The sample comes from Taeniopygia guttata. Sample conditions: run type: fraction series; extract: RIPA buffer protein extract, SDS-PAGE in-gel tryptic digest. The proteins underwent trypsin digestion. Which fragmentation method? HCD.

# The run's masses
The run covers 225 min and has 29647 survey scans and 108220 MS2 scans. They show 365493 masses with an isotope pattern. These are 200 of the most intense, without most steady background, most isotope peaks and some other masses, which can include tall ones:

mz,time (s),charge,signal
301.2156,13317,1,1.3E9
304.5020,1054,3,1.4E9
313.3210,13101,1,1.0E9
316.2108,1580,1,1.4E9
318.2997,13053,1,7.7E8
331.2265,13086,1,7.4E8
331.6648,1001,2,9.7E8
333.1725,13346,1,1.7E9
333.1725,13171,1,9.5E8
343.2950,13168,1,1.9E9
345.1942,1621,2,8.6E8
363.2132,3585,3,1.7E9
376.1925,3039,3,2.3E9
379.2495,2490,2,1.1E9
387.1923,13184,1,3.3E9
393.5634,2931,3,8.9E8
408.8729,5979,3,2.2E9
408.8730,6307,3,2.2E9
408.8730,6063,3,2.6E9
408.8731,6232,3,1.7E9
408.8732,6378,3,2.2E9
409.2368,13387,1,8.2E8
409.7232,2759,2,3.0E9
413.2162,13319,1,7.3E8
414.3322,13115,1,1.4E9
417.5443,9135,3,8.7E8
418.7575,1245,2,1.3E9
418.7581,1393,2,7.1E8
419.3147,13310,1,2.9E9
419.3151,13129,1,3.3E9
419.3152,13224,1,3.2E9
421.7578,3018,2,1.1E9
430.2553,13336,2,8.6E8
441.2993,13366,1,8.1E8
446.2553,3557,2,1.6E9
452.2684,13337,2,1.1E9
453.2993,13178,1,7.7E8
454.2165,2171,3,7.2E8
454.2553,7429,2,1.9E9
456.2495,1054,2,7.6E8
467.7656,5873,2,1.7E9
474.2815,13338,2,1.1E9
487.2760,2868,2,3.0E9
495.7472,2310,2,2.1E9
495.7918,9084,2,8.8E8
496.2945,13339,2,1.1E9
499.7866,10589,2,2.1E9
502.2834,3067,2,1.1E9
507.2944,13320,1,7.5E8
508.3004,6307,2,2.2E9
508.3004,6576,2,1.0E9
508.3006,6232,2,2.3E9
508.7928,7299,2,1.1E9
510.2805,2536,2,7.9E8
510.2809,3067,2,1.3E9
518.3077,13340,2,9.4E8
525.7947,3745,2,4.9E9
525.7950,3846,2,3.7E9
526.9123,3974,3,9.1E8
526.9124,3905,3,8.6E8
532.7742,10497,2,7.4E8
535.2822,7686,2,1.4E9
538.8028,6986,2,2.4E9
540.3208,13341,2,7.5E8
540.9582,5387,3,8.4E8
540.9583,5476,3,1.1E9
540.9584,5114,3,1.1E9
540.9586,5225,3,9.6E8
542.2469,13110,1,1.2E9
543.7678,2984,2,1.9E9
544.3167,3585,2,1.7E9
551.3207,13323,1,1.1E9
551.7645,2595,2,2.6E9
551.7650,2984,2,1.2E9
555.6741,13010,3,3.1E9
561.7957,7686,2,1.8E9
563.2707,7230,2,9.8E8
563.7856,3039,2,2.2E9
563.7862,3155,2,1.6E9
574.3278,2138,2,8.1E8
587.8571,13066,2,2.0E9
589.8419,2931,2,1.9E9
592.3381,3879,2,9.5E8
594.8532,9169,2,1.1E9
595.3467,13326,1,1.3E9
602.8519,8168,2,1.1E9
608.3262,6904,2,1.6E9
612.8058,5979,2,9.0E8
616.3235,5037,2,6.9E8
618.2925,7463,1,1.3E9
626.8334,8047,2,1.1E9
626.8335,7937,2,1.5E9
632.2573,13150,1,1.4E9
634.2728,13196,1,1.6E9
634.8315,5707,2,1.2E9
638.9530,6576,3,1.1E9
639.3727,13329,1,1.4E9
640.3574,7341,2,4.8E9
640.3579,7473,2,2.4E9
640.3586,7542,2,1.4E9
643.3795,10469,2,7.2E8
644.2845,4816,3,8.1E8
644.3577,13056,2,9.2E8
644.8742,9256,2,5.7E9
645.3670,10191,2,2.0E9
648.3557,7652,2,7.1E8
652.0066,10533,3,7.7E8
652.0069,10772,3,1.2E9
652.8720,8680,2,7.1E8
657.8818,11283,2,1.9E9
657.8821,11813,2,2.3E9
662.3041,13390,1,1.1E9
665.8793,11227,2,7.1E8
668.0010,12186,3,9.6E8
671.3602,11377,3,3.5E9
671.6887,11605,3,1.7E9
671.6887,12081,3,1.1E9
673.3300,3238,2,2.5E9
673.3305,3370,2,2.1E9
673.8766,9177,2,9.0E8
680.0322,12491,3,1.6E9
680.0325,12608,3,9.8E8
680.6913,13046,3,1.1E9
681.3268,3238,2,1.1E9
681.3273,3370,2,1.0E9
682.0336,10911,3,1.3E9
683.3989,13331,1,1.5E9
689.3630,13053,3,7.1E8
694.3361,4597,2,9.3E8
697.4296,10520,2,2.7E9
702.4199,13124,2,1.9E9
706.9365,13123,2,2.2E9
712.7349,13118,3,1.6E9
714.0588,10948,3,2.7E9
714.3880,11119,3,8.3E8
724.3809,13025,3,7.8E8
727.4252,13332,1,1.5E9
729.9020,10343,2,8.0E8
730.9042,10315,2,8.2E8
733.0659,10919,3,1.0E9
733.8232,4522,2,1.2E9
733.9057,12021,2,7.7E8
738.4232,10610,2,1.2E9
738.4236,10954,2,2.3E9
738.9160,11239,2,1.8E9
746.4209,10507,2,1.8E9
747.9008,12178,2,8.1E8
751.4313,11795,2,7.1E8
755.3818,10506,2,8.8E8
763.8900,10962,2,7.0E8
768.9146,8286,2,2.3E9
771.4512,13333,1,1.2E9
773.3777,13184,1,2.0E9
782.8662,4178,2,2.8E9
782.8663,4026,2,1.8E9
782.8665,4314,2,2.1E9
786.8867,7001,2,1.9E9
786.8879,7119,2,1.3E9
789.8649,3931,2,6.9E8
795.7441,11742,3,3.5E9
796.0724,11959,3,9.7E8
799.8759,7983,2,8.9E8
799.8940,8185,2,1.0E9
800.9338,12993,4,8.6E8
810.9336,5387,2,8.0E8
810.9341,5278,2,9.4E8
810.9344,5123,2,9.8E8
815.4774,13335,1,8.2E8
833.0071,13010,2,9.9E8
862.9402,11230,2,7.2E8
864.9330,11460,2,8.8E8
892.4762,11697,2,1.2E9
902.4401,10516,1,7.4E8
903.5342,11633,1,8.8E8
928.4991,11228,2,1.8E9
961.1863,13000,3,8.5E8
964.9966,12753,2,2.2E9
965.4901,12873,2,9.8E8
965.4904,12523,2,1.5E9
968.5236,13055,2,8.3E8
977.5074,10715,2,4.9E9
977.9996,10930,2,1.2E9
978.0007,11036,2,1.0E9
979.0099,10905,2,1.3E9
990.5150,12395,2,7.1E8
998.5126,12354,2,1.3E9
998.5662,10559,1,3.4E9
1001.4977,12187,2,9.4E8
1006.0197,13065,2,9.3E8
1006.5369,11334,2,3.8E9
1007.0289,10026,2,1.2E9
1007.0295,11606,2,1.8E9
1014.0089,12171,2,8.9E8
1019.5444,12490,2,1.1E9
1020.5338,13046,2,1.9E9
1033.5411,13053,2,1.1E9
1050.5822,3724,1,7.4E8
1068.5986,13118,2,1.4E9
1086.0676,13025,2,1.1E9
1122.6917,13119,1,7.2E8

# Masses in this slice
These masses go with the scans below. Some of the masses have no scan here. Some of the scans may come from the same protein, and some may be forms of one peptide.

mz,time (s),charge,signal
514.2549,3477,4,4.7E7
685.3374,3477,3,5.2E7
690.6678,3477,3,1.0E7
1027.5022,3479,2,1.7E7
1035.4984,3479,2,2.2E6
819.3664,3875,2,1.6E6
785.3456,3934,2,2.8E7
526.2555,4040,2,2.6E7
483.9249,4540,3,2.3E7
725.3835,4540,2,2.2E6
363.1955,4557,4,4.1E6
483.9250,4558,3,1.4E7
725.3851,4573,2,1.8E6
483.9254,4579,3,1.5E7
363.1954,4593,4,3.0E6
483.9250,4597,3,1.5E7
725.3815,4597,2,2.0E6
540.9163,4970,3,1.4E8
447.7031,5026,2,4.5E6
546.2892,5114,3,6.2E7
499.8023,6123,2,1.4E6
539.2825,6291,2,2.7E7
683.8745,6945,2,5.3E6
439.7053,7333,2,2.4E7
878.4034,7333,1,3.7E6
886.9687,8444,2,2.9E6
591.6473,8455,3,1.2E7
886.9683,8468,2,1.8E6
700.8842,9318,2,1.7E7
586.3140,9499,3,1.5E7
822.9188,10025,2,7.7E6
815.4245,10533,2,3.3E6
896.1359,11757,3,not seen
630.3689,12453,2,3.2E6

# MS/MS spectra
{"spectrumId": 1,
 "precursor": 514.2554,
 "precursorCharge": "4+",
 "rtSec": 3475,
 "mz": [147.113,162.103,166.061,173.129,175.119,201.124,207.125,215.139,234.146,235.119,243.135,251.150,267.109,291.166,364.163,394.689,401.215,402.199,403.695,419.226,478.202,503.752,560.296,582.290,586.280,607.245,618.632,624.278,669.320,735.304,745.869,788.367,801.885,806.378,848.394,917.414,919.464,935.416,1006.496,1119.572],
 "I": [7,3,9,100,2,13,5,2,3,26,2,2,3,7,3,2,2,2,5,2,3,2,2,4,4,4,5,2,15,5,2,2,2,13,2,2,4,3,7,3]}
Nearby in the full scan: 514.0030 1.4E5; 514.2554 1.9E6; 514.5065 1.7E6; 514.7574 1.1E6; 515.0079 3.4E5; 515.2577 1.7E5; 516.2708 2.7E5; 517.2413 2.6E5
Identified fragments:
147.113 → y1
234.146 → y2
291.166 → y3
419.226 → y4
582.290 → y5
669.320 → y6
806.378 → y7
403.695 → y7++
919.464 → y8
1006.496 → y9
503.752 → y9++
1119.572 → y10
560.296 → y10++
745.869 → y13++
586.280 → y15+++
618.632 → y16+++
201.124 → b2
935.416 → b8
401.215 → y4-H2O
402.199 → y4-NH3
788.367 → y7-H2O
394.689 → y7-H2O++
917.414 → b8-H2O
173.129 → a2
207.125 → internal PH-CO
235.119 → internal PH
251.150 → internal LH
267.109 → internal HE
364.163 → internal PHE
478.202 → internal PHEN
607.245 → internal PHENE
735.304 → internal PHENEQ
Peptide: SLPHENEQLSLHSYQGSK [secure]
Source protein: Cystatin B (stefin B) (CSTB, B5G158)

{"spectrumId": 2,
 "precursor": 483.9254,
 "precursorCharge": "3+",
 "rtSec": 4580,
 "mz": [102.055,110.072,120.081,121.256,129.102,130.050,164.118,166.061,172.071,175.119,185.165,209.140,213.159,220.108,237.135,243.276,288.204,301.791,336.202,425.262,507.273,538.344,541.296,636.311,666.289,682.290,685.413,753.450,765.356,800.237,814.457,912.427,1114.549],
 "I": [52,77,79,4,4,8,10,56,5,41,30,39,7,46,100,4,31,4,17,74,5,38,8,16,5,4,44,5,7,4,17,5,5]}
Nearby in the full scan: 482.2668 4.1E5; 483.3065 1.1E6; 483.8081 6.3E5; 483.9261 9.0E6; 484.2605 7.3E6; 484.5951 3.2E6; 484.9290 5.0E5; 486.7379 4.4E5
Identified fragments:
175.119 → y1
288.204 → y2
425.262 → y3
538.344 → y4
685.413 → y5
814.457 → y6
1114.549 → y9
237.135 → b2
336.202 → b3
507.273 → b5
636.311 → b6
765.356 → b7
912.427 → b8
209.140 → a2
172.071 → internal GN
102.055 → imm. E
110.072 → imm. H
120.081 → imm. F
Peptide: VHVGNEEFLHLR [secure]
Source protein: Cystatin B (stefin B) (CSTB, B5G158)

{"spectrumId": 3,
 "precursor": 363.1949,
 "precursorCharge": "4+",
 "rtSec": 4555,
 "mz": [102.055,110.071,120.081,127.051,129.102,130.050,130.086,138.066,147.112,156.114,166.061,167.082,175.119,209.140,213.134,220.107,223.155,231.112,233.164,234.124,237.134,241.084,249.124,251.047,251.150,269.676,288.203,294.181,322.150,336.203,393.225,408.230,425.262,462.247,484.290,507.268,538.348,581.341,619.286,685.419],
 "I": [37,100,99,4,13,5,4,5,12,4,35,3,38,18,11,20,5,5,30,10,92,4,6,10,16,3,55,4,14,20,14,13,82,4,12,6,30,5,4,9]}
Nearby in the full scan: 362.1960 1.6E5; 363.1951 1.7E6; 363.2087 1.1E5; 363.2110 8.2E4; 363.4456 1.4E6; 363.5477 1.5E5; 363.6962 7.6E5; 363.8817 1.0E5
The same neutral mass as scan 2, in a different charge state and at about the same time. Recurring here: scan 2's b2, b3, b5, y1, y2, y3, y4 and y5.
Identified fragments:
175.119 → y1
288.203 → y2
425.262 → y3
213.134 → y3++
538.348 → y4
269.676 → y4++
685.419 → y5
237.134 → b2
336.203 → b3
393.225 → b4
507.268 → b5
619.286 → b6-NH3
209.140 → a2
223.155 → internal LH-CO
251.150 → internal LH
102.055 → imm. E
110.071 → imm. H
120.081 → imm. F
Peptide: VHVGNEEFLHLR [secure]
Source protein: Cystatin B (stefin B) (CSTB, B5G158)

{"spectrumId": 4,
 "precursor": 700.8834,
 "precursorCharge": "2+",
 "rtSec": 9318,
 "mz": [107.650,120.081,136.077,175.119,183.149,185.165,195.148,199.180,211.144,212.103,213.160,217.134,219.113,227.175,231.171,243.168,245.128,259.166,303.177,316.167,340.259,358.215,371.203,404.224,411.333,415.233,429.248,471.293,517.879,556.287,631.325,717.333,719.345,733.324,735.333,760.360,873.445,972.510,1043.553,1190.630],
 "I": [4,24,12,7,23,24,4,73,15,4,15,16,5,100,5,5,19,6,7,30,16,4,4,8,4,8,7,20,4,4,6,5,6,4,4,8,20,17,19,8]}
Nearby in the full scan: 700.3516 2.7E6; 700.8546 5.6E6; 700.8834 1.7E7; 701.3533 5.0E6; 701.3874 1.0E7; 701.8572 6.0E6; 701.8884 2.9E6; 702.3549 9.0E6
Identified fragments:
471.293 → y4
631.325 → y5
760.360 → y6
873.445 → y7
972.510 → y8
1043.553 → y9
1190.630 → y10
211.144 → b2
358.215 → b3
429.248 → b4
243.168 → y2-NH3
183.149 → a2
316.167 → internal PFA
415.233 → internal PFAV
120.081 → imm. F
Peptide: LPFAVLEC[+57.0215]PNIK [secure]
Source protein: Oligosaccharyltransferase complex subunit (OSTC, H0Z0U1)

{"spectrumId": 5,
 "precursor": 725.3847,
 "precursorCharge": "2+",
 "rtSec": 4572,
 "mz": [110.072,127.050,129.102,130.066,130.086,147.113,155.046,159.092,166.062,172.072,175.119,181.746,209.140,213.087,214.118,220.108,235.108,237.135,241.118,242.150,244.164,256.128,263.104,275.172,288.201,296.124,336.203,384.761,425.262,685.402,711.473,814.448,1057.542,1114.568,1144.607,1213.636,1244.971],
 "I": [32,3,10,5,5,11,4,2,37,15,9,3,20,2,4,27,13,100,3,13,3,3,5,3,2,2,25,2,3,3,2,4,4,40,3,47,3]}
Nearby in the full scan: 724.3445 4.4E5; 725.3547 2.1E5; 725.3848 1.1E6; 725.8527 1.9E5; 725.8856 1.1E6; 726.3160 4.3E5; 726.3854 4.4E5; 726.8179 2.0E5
The same neutral mass as scan 2, at another charge and at about the same time. Shared peaks include that scan's b2, b3, y1, y2, y3, y6 and y9.
Identified fragments:
175.119 → y1
288.201 → y2
425.262 → y3
814.448 → y6
1057.542 → y8
1114.568 → y9
1213.636 → y10
237.135 → b2
336.203 → b3
209.140 → a2
172.072 → internal GN
110.072 → imm. H
Peptide: VHVGNEEFLHLR [secure]
Source protein: Cystatin B (stefin B) (CSTB, B5G158)

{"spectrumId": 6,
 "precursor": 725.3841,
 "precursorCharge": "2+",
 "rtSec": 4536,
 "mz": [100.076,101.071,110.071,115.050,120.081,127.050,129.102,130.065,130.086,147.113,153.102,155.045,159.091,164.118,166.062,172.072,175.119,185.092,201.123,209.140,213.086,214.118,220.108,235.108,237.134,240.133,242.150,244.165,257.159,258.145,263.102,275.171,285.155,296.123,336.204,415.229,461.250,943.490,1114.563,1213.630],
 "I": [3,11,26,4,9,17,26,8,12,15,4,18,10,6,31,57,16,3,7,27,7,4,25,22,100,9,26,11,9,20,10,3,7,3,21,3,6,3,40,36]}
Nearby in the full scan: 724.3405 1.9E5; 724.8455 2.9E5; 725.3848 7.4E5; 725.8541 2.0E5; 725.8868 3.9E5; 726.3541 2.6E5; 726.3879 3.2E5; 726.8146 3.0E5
The same neutral mass as scan 2, at another charge. The peaks in common include that scan's b2, b3, y1 and y9.
Identified fragments:
175.119 → y1
943.490 → y7
1114.563 → y9
1213.630 → y10
237.134 → b2
336.204 → b3
209.140 → a2
172.072 → internal GN
110.071 → imm. H
120.081 → imm. F
Peptide: VHVGNEEFLHLR [probable]
Source protein: Cystatin B (stefin B) (CSTB, B5G158)

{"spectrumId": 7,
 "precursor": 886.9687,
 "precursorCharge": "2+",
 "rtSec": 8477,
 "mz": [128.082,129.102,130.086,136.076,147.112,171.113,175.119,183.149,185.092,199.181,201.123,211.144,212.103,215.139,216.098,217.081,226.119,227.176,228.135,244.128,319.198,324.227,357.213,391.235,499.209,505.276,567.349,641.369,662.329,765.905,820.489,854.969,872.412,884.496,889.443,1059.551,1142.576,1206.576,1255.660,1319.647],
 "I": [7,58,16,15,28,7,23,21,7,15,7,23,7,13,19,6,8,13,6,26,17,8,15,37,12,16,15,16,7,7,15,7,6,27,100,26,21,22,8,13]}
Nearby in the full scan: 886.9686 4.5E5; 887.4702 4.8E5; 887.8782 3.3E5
Identified fragments:
147.112 → y1
391.235 → y3
505.276 → y4
889.443 → y8
1059.551 → y10
1206.576 → y11
1319.647 → y12
244.128 → b2
567.349 → b5
884.496 → b8
129.102 → y1-H2O
130.086 → y1-NH3
872.412 → y8-NH3
1142.576 → y11-CH4SO
1255.660 → y12-CH4SO
226.119 → b2-H2O
820.489 → b8-CH4SO
854.969 → precursor-CH4SO++
171.113 → internal GI
183.149 → internal PL-CO
199.181 → internal LL-CO
211.144 → internal PL
212.103 → internal NP
217.081 → internal SE
227.176 → internal LL
324.227 → internal PLL
641.369 → internal PLLM[+15.9949]GI
Peptide: KDPLLM[+15.9949]GIPASENPFK [secure]
Source protein: Guanine nucleotide-binding protein subunit gamma (A0A674H427)

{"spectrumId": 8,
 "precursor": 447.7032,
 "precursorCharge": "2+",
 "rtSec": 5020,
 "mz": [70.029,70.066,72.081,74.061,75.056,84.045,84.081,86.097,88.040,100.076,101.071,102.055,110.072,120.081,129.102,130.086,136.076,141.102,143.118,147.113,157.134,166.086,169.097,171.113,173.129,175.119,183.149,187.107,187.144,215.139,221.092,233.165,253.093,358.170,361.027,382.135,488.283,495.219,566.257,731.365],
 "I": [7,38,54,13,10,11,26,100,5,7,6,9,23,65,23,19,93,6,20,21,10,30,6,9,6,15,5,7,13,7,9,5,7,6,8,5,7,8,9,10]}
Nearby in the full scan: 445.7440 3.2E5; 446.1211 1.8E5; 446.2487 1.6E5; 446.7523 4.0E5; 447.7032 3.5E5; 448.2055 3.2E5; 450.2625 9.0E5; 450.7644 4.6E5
Identified fragments:
166.086 → y1
253.093 → b2
382.135 → b3
495.219 → b4
566.257 → b5
84.045 → imm. E-H2O
86.097 → imm. L/I
88.040 → imm. D
102.055 → imm. E
110.072 → imm. H
120.081 → imm. F
136.076 → imm. Y
Peptide: HDELAYF [probable]
Source protein: Cystatin B (stefin B) (CSTB, B5G158)

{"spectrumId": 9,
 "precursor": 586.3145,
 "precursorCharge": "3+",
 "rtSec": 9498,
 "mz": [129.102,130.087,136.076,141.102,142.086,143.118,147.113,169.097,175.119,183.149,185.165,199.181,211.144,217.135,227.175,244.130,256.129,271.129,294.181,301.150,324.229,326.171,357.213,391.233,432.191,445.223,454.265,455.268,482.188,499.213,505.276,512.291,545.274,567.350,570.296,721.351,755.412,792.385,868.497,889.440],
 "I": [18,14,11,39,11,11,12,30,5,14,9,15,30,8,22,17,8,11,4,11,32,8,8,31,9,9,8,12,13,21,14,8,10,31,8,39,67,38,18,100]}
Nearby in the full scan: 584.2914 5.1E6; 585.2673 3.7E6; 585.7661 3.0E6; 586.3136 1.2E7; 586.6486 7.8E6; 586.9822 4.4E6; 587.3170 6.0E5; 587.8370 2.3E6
Compared with scan 7, the neutral mass is about 16.00 Da lighter. The peaks in common include scan 7's b2, b5, y1, y3, y4 and y8. Moved by the same mass: that scan's b8 to 868.497.
Identified fragments:
147.113 → y1
294.181 → y2
391.233 → y3
505.276 → y4
721.351 → y6
792.385 → y7
889.440 → y8
445.223 → y8++
244.130 → b2
454.265 → b4
567.350 → b5
755.412 → b7
868.497 → b8
129.102 → y1-H2O
130.087 → y1-NH3
141.102 → internal PA-CO
169.097 → internal PA
183.149 → internal PL-CO
199.181 → internal LL-CO
211.144 → internal PL
227.175 → internal LL
256.129 → internal PAS
324.229 → internal PLL
326.171 → internal DPL
455.268 → internal PLLM
499.213 → internal PASEN
512.291 → internal PLLMG
Peptide: KDPLLMGIPASENPFK [secure]
Source protein: Guanine nucleotide-binding protein subunit gamma (A0A674H427)

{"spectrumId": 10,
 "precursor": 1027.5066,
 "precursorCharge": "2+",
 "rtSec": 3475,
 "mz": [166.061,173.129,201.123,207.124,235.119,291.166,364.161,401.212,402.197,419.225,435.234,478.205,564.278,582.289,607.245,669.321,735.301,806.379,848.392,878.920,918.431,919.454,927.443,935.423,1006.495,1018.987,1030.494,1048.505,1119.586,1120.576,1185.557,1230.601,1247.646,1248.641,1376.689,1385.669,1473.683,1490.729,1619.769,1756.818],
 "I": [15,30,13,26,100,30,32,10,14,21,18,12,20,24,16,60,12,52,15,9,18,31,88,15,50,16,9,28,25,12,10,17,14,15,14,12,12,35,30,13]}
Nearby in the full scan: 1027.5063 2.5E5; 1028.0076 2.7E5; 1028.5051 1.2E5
Same neutral mass as scan 1, in a different charge state and at about the same time. The peaks in common include scan 1's y3, y4, y5, y6, y7, y8, y9 and y10.
Identified fragments:
291.166 → y3
419.225 → y4
582.289 → y5
669.321 → y6
806.379 → y7
919.454 → y8
1006.495 → y9
1119.586 → y10
1247.646 → y11
1376.689 → y12
1490.729 → y13
1619.769 → y14
1756.818 → y15
878.920 → y15++
927.443 → y16++
201.123 → b2
435.234 → b4
564.278 → b5
935.423 → b8
1048.505 → b9
1385.669 → b12
401.212 → y4-H2O
402.197 → y4-NH3
1473.683 → y13-NH3
918.431 → y16-H2O++
1030.494 → b9-H2O
1230.601 → b11-H2O
173.129 → a2
1018.987 → precursor-NH3++
207.124 → internal PH-CO
235.119 → internal PH
364.161 → internal PHE
478.205 → internal PHEN
607.245 → internal PHENE
735.301 → internal PHENEQ
1248.641 → y11 iso1
Peptide: SLPHENEQLSLHSYQGSK [probable]
Source protein: Cystatin B (stefin B) (CSTB, B5G158)

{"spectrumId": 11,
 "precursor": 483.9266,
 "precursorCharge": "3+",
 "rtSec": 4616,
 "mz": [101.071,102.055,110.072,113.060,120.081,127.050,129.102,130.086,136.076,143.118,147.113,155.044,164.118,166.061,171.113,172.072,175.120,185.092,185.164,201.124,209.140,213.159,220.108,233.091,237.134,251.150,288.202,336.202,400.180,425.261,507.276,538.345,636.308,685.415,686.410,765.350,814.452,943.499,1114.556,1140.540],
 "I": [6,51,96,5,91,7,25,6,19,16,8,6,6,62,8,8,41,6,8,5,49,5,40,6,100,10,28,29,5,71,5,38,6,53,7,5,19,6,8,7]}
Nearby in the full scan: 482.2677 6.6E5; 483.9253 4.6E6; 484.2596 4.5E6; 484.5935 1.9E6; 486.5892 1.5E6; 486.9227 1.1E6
Same neutral mass as scan 5, at another charge. Recurring here: that scan's b2, b3, y1, y2, y3, y6 and y9.
Identified fragments:
175.120 → y1
288.202 → y2
425.261 → y3
538.345 → y4
685.415 → y5
814.452 → y6
943.499 → y7
1114.556 → y9
237.134 → b2
336.202 → b3
636.308 → b6
765.350 → b7
209.140 → a2
172.072 → internal GN
251.150 → internal LH
400.180 → internal VGNE
102.055 → imm. E
110.072 → imm. H
120.081 → imm. F
Peptide: VHVGNEEFLHLR [secure]
Source protein: Cystatin B (stefin B) (CSTB, B5G158)

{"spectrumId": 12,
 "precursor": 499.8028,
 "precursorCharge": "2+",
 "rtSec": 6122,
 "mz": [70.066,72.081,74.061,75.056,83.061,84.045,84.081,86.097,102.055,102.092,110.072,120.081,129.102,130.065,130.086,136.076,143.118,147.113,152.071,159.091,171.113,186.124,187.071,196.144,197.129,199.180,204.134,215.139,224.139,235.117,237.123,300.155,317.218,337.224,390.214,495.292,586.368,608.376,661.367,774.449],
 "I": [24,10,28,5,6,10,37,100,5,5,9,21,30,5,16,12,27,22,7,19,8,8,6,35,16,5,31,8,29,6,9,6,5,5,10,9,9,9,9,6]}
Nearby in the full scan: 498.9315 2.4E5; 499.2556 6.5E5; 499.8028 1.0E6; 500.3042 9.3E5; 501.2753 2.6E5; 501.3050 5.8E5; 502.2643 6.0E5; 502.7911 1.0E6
Identified fragments:
586.368 → y5
187.071 → b2
300.155 → b3
84.045 → imm. E-H2O
86.097 → imm. L/I
102.055 → imm. E
Peptide: GELLLQLGR [probable]
Source protein: N-alpha-acetyltransferase 15, NatA auxiliary subunit (NAA15, H0YW50)

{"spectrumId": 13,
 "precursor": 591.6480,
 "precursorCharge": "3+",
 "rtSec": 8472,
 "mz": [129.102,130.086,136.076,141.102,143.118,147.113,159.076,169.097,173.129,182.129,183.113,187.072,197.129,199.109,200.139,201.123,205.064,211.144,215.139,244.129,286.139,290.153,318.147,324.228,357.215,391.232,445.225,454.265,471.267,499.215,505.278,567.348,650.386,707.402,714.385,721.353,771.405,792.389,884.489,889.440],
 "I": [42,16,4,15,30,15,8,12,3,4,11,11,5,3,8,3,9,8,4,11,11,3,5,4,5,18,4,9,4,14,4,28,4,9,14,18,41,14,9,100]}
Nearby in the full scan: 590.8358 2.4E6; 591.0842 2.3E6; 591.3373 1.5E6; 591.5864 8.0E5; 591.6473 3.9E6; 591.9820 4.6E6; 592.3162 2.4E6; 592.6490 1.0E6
The same neutral mass as scan 7, at another charge and at about the same time. The peaks in common include that scan's b2, b5, b8, y1, y3, y4 and y8.
Identified fragments:
147.113 → y1
391.232 → y3
505.278 → y4
721.353 → y6
792.389 → y7
889.440 → y8
445.225 → y8++
244.129 → b2
454.265 → b4
567.348 → b5
714.385 → b6
771.405 → b7
884.489 → b8
129.102 → y1-H2O
130.086 → y1-NH3
650.386 → b6-CH4SO
141.102 → internal PA-CO
159.076 → internal AS
169.097 → internal PA
205.064 → internal M[+15.9949]G
211.144 → internal PL
318.147 → internal LM[+15.9949]G
324.228 → internal PLL
499.215 → internal PASEN
Peptide: KDPLLM[+15.9949]GIPASENPFK [secure]
Source protein: Guanine nucleotide-binding protein subunit gamma (A0A674H427)

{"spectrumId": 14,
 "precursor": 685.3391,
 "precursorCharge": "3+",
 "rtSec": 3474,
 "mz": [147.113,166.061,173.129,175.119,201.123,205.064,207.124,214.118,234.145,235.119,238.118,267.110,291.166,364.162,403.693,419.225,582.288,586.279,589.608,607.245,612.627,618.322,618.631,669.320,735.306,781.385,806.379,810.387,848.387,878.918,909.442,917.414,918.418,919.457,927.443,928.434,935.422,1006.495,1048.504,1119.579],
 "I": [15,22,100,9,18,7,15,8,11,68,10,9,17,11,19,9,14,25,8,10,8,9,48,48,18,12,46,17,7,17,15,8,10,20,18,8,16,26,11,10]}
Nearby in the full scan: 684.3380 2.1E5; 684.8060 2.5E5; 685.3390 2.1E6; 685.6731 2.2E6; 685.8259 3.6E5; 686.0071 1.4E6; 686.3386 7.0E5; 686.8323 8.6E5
The same neutral mass as scan 1, in a different charge state and at about the same time. Recurring here: scan 1's y6, y7, y7++, y8, y9, y10, y15+++ and y16+++.
Identified fragments:
147.113 → y1
234.145 → y2
291.166 → y3
419.225 → y4
582.288 → y5
669.320 → y6
806.379 → y7
403.693 → y7++
919.457 → y8
1006.495 → y9
1119.579 → y10
810.387 → y14++
878.918 → y15++
586.279 → y15+++
927.443 → y16++
618.631 → y16+++
201.123 → b2
935.422 → b8
1048.504 → b9
917.414 → b8-H2O
173.129 → a2
207.124 → internal PH-CO
235.119 → internal PH
267.110 → internal HE
364.162 → internal PHE
607.245 → internal PHENE
735.306 → internal PHENEQ
918.418 → b8-H2O iso1
Peptide: SLPHENEQLSLHSYQGSK [secure]
Source protein: Cystatin B (stefin B) (CSTB, B5G158)

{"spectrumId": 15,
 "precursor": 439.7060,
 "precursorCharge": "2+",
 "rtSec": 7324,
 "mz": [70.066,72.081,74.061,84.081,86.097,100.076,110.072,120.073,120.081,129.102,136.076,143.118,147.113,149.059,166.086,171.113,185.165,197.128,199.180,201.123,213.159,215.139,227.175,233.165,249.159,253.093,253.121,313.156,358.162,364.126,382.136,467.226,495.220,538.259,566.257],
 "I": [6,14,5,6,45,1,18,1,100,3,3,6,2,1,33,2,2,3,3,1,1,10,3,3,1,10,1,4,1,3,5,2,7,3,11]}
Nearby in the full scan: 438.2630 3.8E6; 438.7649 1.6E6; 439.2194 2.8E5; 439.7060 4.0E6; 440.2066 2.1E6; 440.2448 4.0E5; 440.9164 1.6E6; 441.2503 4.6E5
Identified fragments:
166.086 → y1
313.156 → y2
253.093 → b2
382.136 → b3
495.220 → b4
566.257 → b5
364.126 → b3-H2O
467.226 → a4
538.259 → a5
358.162 → internal DEL
86.097 → imm. L/I
110.072 → imm. H
120.081 → imm. F
Peptide: HDELAFF [secure]
Source protein: a variant or close relative of Cystatin B (stefin B) (CSTB, B5G158)

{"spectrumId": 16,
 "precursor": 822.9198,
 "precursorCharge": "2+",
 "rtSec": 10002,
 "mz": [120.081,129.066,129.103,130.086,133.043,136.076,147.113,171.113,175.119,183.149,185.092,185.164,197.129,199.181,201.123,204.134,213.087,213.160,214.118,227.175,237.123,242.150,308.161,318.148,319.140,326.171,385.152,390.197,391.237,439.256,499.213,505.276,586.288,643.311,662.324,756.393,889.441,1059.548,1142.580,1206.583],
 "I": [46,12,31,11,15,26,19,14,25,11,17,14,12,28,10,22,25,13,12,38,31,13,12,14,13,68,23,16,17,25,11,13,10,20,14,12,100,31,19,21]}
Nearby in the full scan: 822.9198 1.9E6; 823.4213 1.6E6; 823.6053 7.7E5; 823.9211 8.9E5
Compared with scan 13, the neutral mass is about 128.10 Da lighter. Recurring here: that scan's y1, y3, y4 and y8. Shifted by that mass: that scan's b4 to 326.171 (b3 here), b5 to 439.256 (b4 here), b6 to 586.288 (b5 here), b7 to 643.311 (b6 here), b8 to 756.393 (b7 here).
Identified fragments:
147.113 → y1
391.237 → y3
505.276 → y4
889.441 → y8
1059.548 → y10
1206.583 → y11
213.087 → b2
326.171 → b3
439.256 → b4
586.288 → b5
643.311 → b6
756.393 → b7
129.103 → y1-H2O
130.086 → y1-NH3
1142.580 → y11-CH4SO
308.161 → b3-H2O
185.092 → a2
171.113 → internal GI
199.181 → internal LL-CO
227.175 → internal LL
318.148 → internal LM[+15.9949]G
499.213 → internal PASEN
120.081 → imm. F
Peptide: DPLLM[+15.9949]GIPASENPFK [secure]
Source protein: Guanine nucleotide-binding protein subunit gamma (A0A674H427)

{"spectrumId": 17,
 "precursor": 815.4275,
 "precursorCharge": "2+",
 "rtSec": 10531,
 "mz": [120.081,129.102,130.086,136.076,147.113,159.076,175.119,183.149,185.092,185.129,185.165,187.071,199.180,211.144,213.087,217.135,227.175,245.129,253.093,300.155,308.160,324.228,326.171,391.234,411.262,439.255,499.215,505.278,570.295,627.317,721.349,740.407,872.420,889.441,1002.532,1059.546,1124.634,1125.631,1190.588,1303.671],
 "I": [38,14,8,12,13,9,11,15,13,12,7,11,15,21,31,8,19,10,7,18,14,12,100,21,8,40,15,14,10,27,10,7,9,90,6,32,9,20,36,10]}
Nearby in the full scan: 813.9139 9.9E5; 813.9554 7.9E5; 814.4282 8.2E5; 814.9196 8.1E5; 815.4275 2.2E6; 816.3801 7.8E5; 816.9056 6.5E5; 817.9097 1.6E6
Identified fragments:
147.113 → y1
391.234 → y3
505.278 → y4
721.349 → y6
889.441 → y8
1002.532 → y9
1059.546 → y10
1190.588 → y11
1303.671 → y12
213.087 → b2
326.171 → b3
439.255 → b4
570.295 → b5
627.317 → b6
740.407 → b7
129.102 → y1-H2O
130.086 → y1-NH3
872.420 → y8-NH3
308.160 → b3-H2O
185.092 → a2
411.262 → a4
159.076 → internal AS
183.149 → internal PL-CO
199.180 → internal LL-CO
211.144 → internal PL
217.135 → internal LM-CO
227.175 → internal LL
245.129 → internal LM
324.228 → internal PLL
499.215 → internal PASEN
120.081 → imm. F
Peptide: DPLLMGIPASENPFK via the M+1 peak [secure]
Source protein: Guanine nucleotide-binding protein subunit gamma (A0A674H427)

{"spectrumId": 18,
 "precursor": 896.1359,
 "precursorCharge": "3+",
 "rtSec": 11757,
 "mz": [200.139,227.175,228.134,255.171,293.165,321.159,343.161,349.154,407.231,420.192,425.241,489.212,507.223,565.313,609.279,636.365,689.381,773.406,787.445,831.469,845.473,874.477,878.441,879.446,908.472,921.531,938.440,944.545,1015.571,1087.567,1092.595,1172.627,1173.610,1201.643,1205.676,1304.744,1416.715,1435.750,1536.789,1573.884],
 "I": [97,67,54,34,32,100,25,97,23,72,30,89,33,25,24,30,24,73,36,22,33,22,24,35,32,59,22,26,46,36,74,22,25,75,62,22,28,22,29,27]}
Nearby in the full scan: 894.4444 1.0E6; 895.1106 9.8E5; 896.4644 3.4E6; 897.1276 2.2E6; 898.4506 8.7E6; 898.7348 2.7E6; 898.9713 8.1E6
Identified fragments: no ion series assigned
Peptide: no confident match

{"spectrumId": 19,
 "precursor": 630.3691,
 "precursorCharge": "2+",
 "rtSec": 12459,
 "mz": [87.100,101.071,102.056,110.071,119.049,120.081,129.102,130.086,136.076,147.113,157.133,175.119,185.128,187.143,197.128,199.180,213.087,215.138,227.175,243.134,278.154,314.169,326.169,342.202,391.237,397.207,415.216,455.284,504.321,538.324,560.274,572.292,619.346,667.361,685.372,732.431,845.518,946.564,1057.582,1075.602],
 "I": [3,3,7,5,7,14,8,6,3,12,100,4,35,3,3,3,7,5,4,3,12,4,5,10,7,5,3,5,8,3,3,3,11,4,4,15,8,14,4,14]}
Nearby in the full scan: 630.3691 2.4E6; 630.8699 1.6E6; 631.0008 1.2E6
Identified fragments:
147.113 → y1
278.154 → y2
391.237 → y3
504.321 → y4
619.346 → y5
732.431 → y6
845.518 → y7
946.564 → y8
1075.602 → y9
185.128 → b2
314.169 → b3
415.216 → b4
129.102 → y1-H2O
130.086 → y1-NH3
397.207 → b4-H2O
157.133 → a2
187.143 → internal TL-CO
197.128 → internal TL-H2O
199.180 → internal LL-CO
215.138 → internal TL
227.175 → internal LL
243.134 → internal IE
342.202 → internal LLD
455.284 → internal LLDL
102.056 → imm. E
Peptide: AIETLLDLIMK [secure]
Source protein: small monomeric GTPase (RAB27A, A0A674GLG5)

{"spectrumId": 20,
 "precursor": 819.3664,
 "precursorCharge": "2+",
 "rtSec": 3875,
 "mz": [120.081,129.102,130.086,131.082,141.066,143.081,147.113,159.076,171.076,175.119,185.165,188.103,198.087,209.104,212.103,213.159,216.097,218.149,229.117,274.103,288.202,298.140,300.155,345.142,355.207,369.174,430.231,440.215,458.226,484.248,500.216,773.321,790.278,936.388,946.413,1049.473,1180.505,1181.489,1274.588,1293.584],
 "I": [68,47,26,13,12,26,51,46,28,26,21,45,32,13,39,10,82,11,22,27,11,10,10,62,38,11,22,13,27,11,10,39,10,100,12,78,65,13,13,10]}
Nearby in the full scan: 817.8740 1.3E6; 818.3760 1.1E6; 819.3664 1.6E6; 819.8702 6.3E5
Identified fragments:
147.113 → y1
218.149 → y2
355.207 → y3
484.248 → y4
773.321 → y6
936.388 → y7
1049.473 → y8
1180.505 → y9
1293.584 → y10
159.076 → b2
345.142 → b4
458.226 → b5
129.102 → y1-H2O
130.086 → y1-NH3
141.066 → b2-H2O
212.103 → b3-H2O
440.215 → b5-H2O
131.082 → a2
430.231 → a5
209.104 → internal HA
229.117 → internal DL
274.103 → internal SAD
300.155 → internal ADL
Peptide: ASADLMLYC[+57.0215]EEHAK [secure]
Source protein: Guanine nucleotide-binding protein subunit gamma (A0A674H427)

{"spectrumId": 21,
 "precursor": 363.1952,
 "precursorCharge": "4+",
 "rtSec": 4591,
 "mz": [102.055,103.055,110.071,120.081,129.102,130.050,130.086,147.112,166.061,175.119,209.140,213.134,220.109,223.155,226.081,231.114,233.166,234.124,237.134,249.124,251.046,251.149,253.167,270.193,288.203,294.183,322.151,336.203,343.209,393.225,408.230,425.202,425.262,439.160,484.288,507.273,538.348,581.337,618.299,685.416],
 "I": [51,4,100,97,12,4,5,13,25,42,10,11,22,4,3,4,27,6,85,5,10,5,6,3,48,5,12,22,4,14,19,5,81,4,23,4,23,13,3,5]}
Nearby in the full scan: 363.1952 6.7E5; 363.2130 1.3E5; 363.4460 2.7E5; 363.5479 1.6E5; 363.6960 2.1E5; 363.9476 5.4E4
The same precursor as scan 3. Shared peaks include that scan's b4, b5, y1, y2, y3, y3++, y4 and y5.
Identified fragments:
175.119 → y1
288.203 → y2
425.262 → y3
213.134 → y3++
538.348 → y4
685.416 → y5
343.209 → y5++
237.134 → b2
336.203 → b3
393.225 → b4
507.273 → b5
270.193 → y2-H2O
618.299 → b6-H2O
209.140 → a2
223.155 → internal LH-CO
251.149 → internal LH
102.055 → imm. E
110.071 → imm. H
120.081 → imm. F
Peptide: VHVGNEEFLHLR [secure]
Source protein: Cystatin B (stefin B) (CSTB, B5G158)

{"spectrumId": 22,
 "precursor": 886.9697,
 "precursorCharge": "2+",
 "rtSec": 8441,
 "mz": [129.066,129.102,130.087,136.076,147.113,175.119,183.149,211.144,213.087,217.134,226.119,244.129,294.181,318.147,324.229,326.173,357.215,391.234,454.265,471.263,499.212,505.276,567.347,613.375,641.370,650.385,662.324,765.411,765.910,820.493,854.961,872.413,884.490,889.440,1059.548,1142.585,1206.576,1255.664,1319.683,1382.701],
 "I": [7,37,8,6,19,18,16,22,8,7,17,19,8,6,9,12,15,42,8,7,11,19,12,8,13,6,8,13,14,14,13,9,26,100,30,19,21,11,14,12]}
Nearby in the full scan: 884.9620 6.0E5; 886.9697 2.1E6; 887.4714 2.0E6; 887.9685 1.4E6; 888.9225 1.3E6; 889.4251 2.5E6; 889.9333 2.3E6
Same precursor as scan 7. The peaks in common include scan 7's b5, b8, y1, y3, y4, y8, y10 and y11.
Identified fragments:
147.113 → y1
294.181 → y2
391.234 → y3
505.276 → y4
889.440 → y8
1059.548 → y10
1206.576 → y11
765.411 → y14++
244.129 → b2
454.265 → b4
567.347 → b5
884.490 → b8
1382.701 → b13
129.102 → y1-H2O
130.087 → y1-NH3
872.413 → y8-NH3
1142.585 → y11-CH4SO
1255.664 → y12-CH4SO
226.119 → b2-H2O
650.385 → b6-CH4SO
820.493 → b8-CH4SO
854.961 → precursor-CH4SO++
183.149 → internal PL-CO
211.144 → internal PL
213.087 → internal DP
318.147 → internal LM[+15.9949]G
324.229 → internal PLL
326.173 → internal DPL
471.263 → internal PLLM[+15.9949]
499.212 → internal PASEN
641.370 → internal PLLM[+15.9949]GI
765.910 → y14++ iso1
Peptide: KDPLLM[+15.9949]GIPASENPFK [secure]
Source protein: Guanine nucleotide-binding protein subunit gamma (A0A674H427)

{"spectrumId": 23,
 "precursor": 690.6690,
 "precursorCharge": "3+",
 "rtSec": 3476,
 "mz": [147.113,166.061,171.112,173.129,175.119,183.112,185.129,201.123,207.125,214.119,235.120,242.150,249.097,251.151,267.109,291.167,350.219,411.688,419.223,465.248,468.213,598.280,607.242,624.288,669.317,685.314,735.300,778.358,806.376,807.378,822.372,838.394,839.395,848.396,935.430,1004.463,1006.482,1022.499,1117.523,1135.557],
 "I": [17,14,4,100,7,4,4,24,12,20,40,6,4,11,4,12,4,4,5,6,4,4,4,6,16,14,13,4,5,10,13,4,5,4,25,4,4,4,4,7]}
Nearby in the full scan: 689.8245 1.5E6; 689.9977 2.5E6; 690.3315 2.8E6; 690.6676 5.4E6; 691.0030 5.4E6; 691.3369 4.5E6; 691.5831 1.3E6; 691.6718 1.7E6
Compared with scan 10, this peptide measures about 15.99 Da heavier. Shared peaks include that scan's b2, b8, y3, y4 and y6. Shifted by that mass: that scan's y7 to 822.372, y9 to 1022.499.
Identified fragments:
147.113 → y1
291.167 → y3
419.223 → y4
669.317 → y6
822.372 → y7
411.688 → y7++
1022.499 → y9
201.123 → b2
807.378 → b7
935.430 → b8
468.213 → b8++
1135.557 → b10
1004.463 → y9-H2O
183.112 → b2-H2O
1117.523 → b10-H2O
173.129 → a2
207.125 → internal PH-CO
235.120 → internal PH
242.150 → internal QL
249.097 → internal HE-H2O
267.109 → internal HE
735.300 → internal PHENEQ
Peptide: SLPHENEQLSLH[+15.9949]SYQGSK [uncertain]
Source protein: Cystatin B (stefin B) (CSTB, B5G158), if the peptide is right

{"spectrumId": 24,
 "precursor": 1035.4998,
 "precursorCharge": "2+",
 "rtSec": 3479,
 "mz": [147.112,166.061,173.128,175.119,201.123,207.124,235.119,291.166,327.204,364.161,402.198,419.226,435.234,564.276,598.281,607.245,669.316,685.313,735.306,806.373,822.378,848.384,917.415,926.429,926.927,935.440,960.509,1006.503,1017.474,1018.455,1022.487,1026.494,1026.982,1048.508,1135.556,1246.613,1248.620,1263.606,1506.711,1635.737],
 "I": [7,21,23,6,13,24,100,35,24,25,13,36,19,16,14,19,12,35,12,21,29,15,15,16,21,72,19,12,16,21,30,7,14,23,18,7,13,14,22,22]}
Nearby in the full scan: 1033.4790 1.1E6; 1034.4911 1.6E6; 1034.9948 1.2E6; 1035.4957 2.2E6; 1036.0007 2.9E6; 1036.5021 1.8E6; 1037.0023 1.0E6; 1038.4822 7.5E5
Identified fragments:
147.112 → y1
291.166 → y3
419.226 → y4
669.316 → y6
822.378 → y7
1022.487 → y9
1506.711 → y13
1635.737 → y14
201.123 → b2
435.234 → b4
564.276 → b5
1048.508 → b9
1248.620 → b11
402.198 → y4-NH3
1246.613 → y11-NH3
926.429 → y16-H2O++
926.927 → y16-NH3++
917.415 → b8-H2O
173.128 → a2
1026.494 → precursor-H2O++
1026.982 → precursor-NH3++
207.124 → internal PH-CO
235.119 → internal PH
364.161 → internal PHE
607.245 → internal PHENE
735.306 → internal PHENEQ
Peptide: SLPHENEQLSLH[+15.9949]SYQGSK [uncertain]
Source protein: Cystatin B (stefin B) (CSTB, B5G158), if the peptide is right

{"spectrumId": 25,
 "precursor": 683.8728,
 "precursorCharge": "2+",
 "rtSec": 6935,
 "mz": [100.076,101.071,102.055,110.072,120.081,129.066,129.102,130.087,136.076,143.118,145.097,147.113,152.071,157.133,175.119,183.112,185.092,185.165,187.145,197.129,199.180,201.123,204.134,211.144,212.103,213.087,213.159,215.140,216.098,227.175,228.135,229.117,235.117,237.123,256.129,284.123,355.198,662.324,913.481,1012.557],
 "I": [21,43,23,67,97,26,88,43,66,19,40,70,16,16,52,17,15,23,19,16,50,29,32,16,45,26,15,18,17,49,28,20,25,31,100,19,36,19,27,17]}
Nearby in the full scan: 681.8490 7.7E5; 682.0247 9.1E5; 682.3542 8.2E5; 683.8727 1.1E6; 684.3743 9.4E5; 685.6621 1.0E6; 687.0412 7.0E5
Identified fragments:
147.113 → y1
913.481 → y8
1012.557 → y9
256.129 → b2
355.198 → b3
129.102 → y1-H2O
130.087 → y1-NH3
100.076 → a1
228.135 → a2
101.071 → imm. Q
120.081 → imm. F
136.076 → imm. Y
Peptide: [+26.0157]-TQVVAGTNYFIK [outside chance]
Source protein: Cystatin B (stefin B) (CSTB, B5G158), if the peptide is right

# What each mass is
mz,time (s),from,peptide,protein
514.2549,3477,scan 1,SLPHENEQLSLHSYQGSK,CSTB
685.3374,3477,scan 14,SLPHENEQLSLHSYQGSK,CSTB
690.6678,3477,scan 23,SLPHENEQLSLH[+15.9949]SYQGSK (uncertain),"CSTB, if the peptide is right"
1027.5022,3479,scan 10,SLPHENEQLSLHSYQGSK,CSTB
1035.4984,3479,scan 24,SLPHENEQLSLH[+15.9949]SYQGSK (only a guess),"CSTB, if the peptide is right"
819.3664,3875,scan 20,ASADLMLYC[+57.0215]EEHAK,Guanine nucleotide-binding protein subunit gamma (A0A674H427)
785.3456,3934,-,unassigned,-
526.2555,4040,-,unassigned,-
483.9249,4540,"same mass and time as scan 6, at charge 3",VHVGNEEFLHLR,CSTB
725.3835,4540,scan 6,VHVGNEEFLHLR,CSTB
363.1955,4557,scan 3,VHVGNEEFLHLR,CSTB
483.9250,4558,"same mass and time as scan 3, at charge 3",VHVGNEEFLHLR,CSTB
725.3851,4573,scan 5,VHVGNEEFLHLR,CSTB
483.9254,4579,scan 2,VHVGNEEFLHLR,CSTB
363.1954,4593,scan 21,VHVGNEEFLHLR,CSTB
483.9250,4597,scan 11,VHVGNEEFLHLR,CSTB
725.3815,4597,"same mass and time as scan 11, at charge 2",VHVGNEEFLHLR,CSTB
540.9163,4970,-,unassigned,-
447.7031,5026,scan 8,HDELAYF,CSTB
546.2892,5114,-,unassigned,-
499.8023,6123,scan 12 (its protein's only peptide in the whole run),GELLLQLGR,NAA15 (rests on one peptide)
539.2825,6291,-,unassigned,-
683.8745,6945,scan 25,[+26.0157]-TQVVAGTNYFIK (only a guess),"CSTB, if the peptide is right"
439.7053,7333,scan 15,HDELAFF,a variant or close relative of CSTB
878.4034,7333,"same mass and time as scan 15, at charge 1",HDELAFF,a variant or close relative of CSTB
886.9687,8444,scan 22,KDPLLM[+15.9949]GIPASENPFK,Guanine nucleotide-binding protein subunit gamma (A0A674H427)
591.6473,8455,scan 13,KDPLLM[+15.9949]GIPASENPFK,Guanine nucleotide-binding protein subunit gamma (A0A674H427)
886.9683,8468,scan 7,KDPLLM[+15.9949]GIPASENPFK,Guanine nucleotide-binding protein subunit gamma (A0A674H427)
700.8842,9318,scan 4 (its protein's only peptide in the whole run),LPFAVLEC[+57.0215]PNIK,OSTC (rests on one peptide)
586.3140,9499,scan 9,KDPLLMGIPASENPFK,Guanine nucleotide-binding protein subunit gamma (A0A674H427)
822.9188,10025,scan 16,DPLLM[+15.9949]GIPASENPFK,Guanine nucleotide-binding protein subunit gamma (A0A674H427)
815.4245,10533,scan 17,DPLLMGIPASENPFK via the M+1 peak,Guanine nucleotide-binding protein subunit gamma (A0A674H427)
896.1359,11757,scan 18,unassigned,-
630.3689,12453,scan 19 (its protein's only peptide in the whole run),AIETLLDLIMK,RAB27A (rests on one peptide)

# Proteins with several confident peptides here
- Scans 1, 2, 3, 5, 6, 8, 10, 11, 14, 15 and 21: 4 peptides of Cystatin B (stefin B) (CSTB, B5G158) or of its close relatives. Scans 23, 24 and 25 may belong here too.
- Scans 7, 9, 13, 16, 17, 20 and 22: 3 peptides of Guanine nucleotide-binding protein subunit gamma (A0A674H427). These scans cover residues 183-212 of its 220 residues.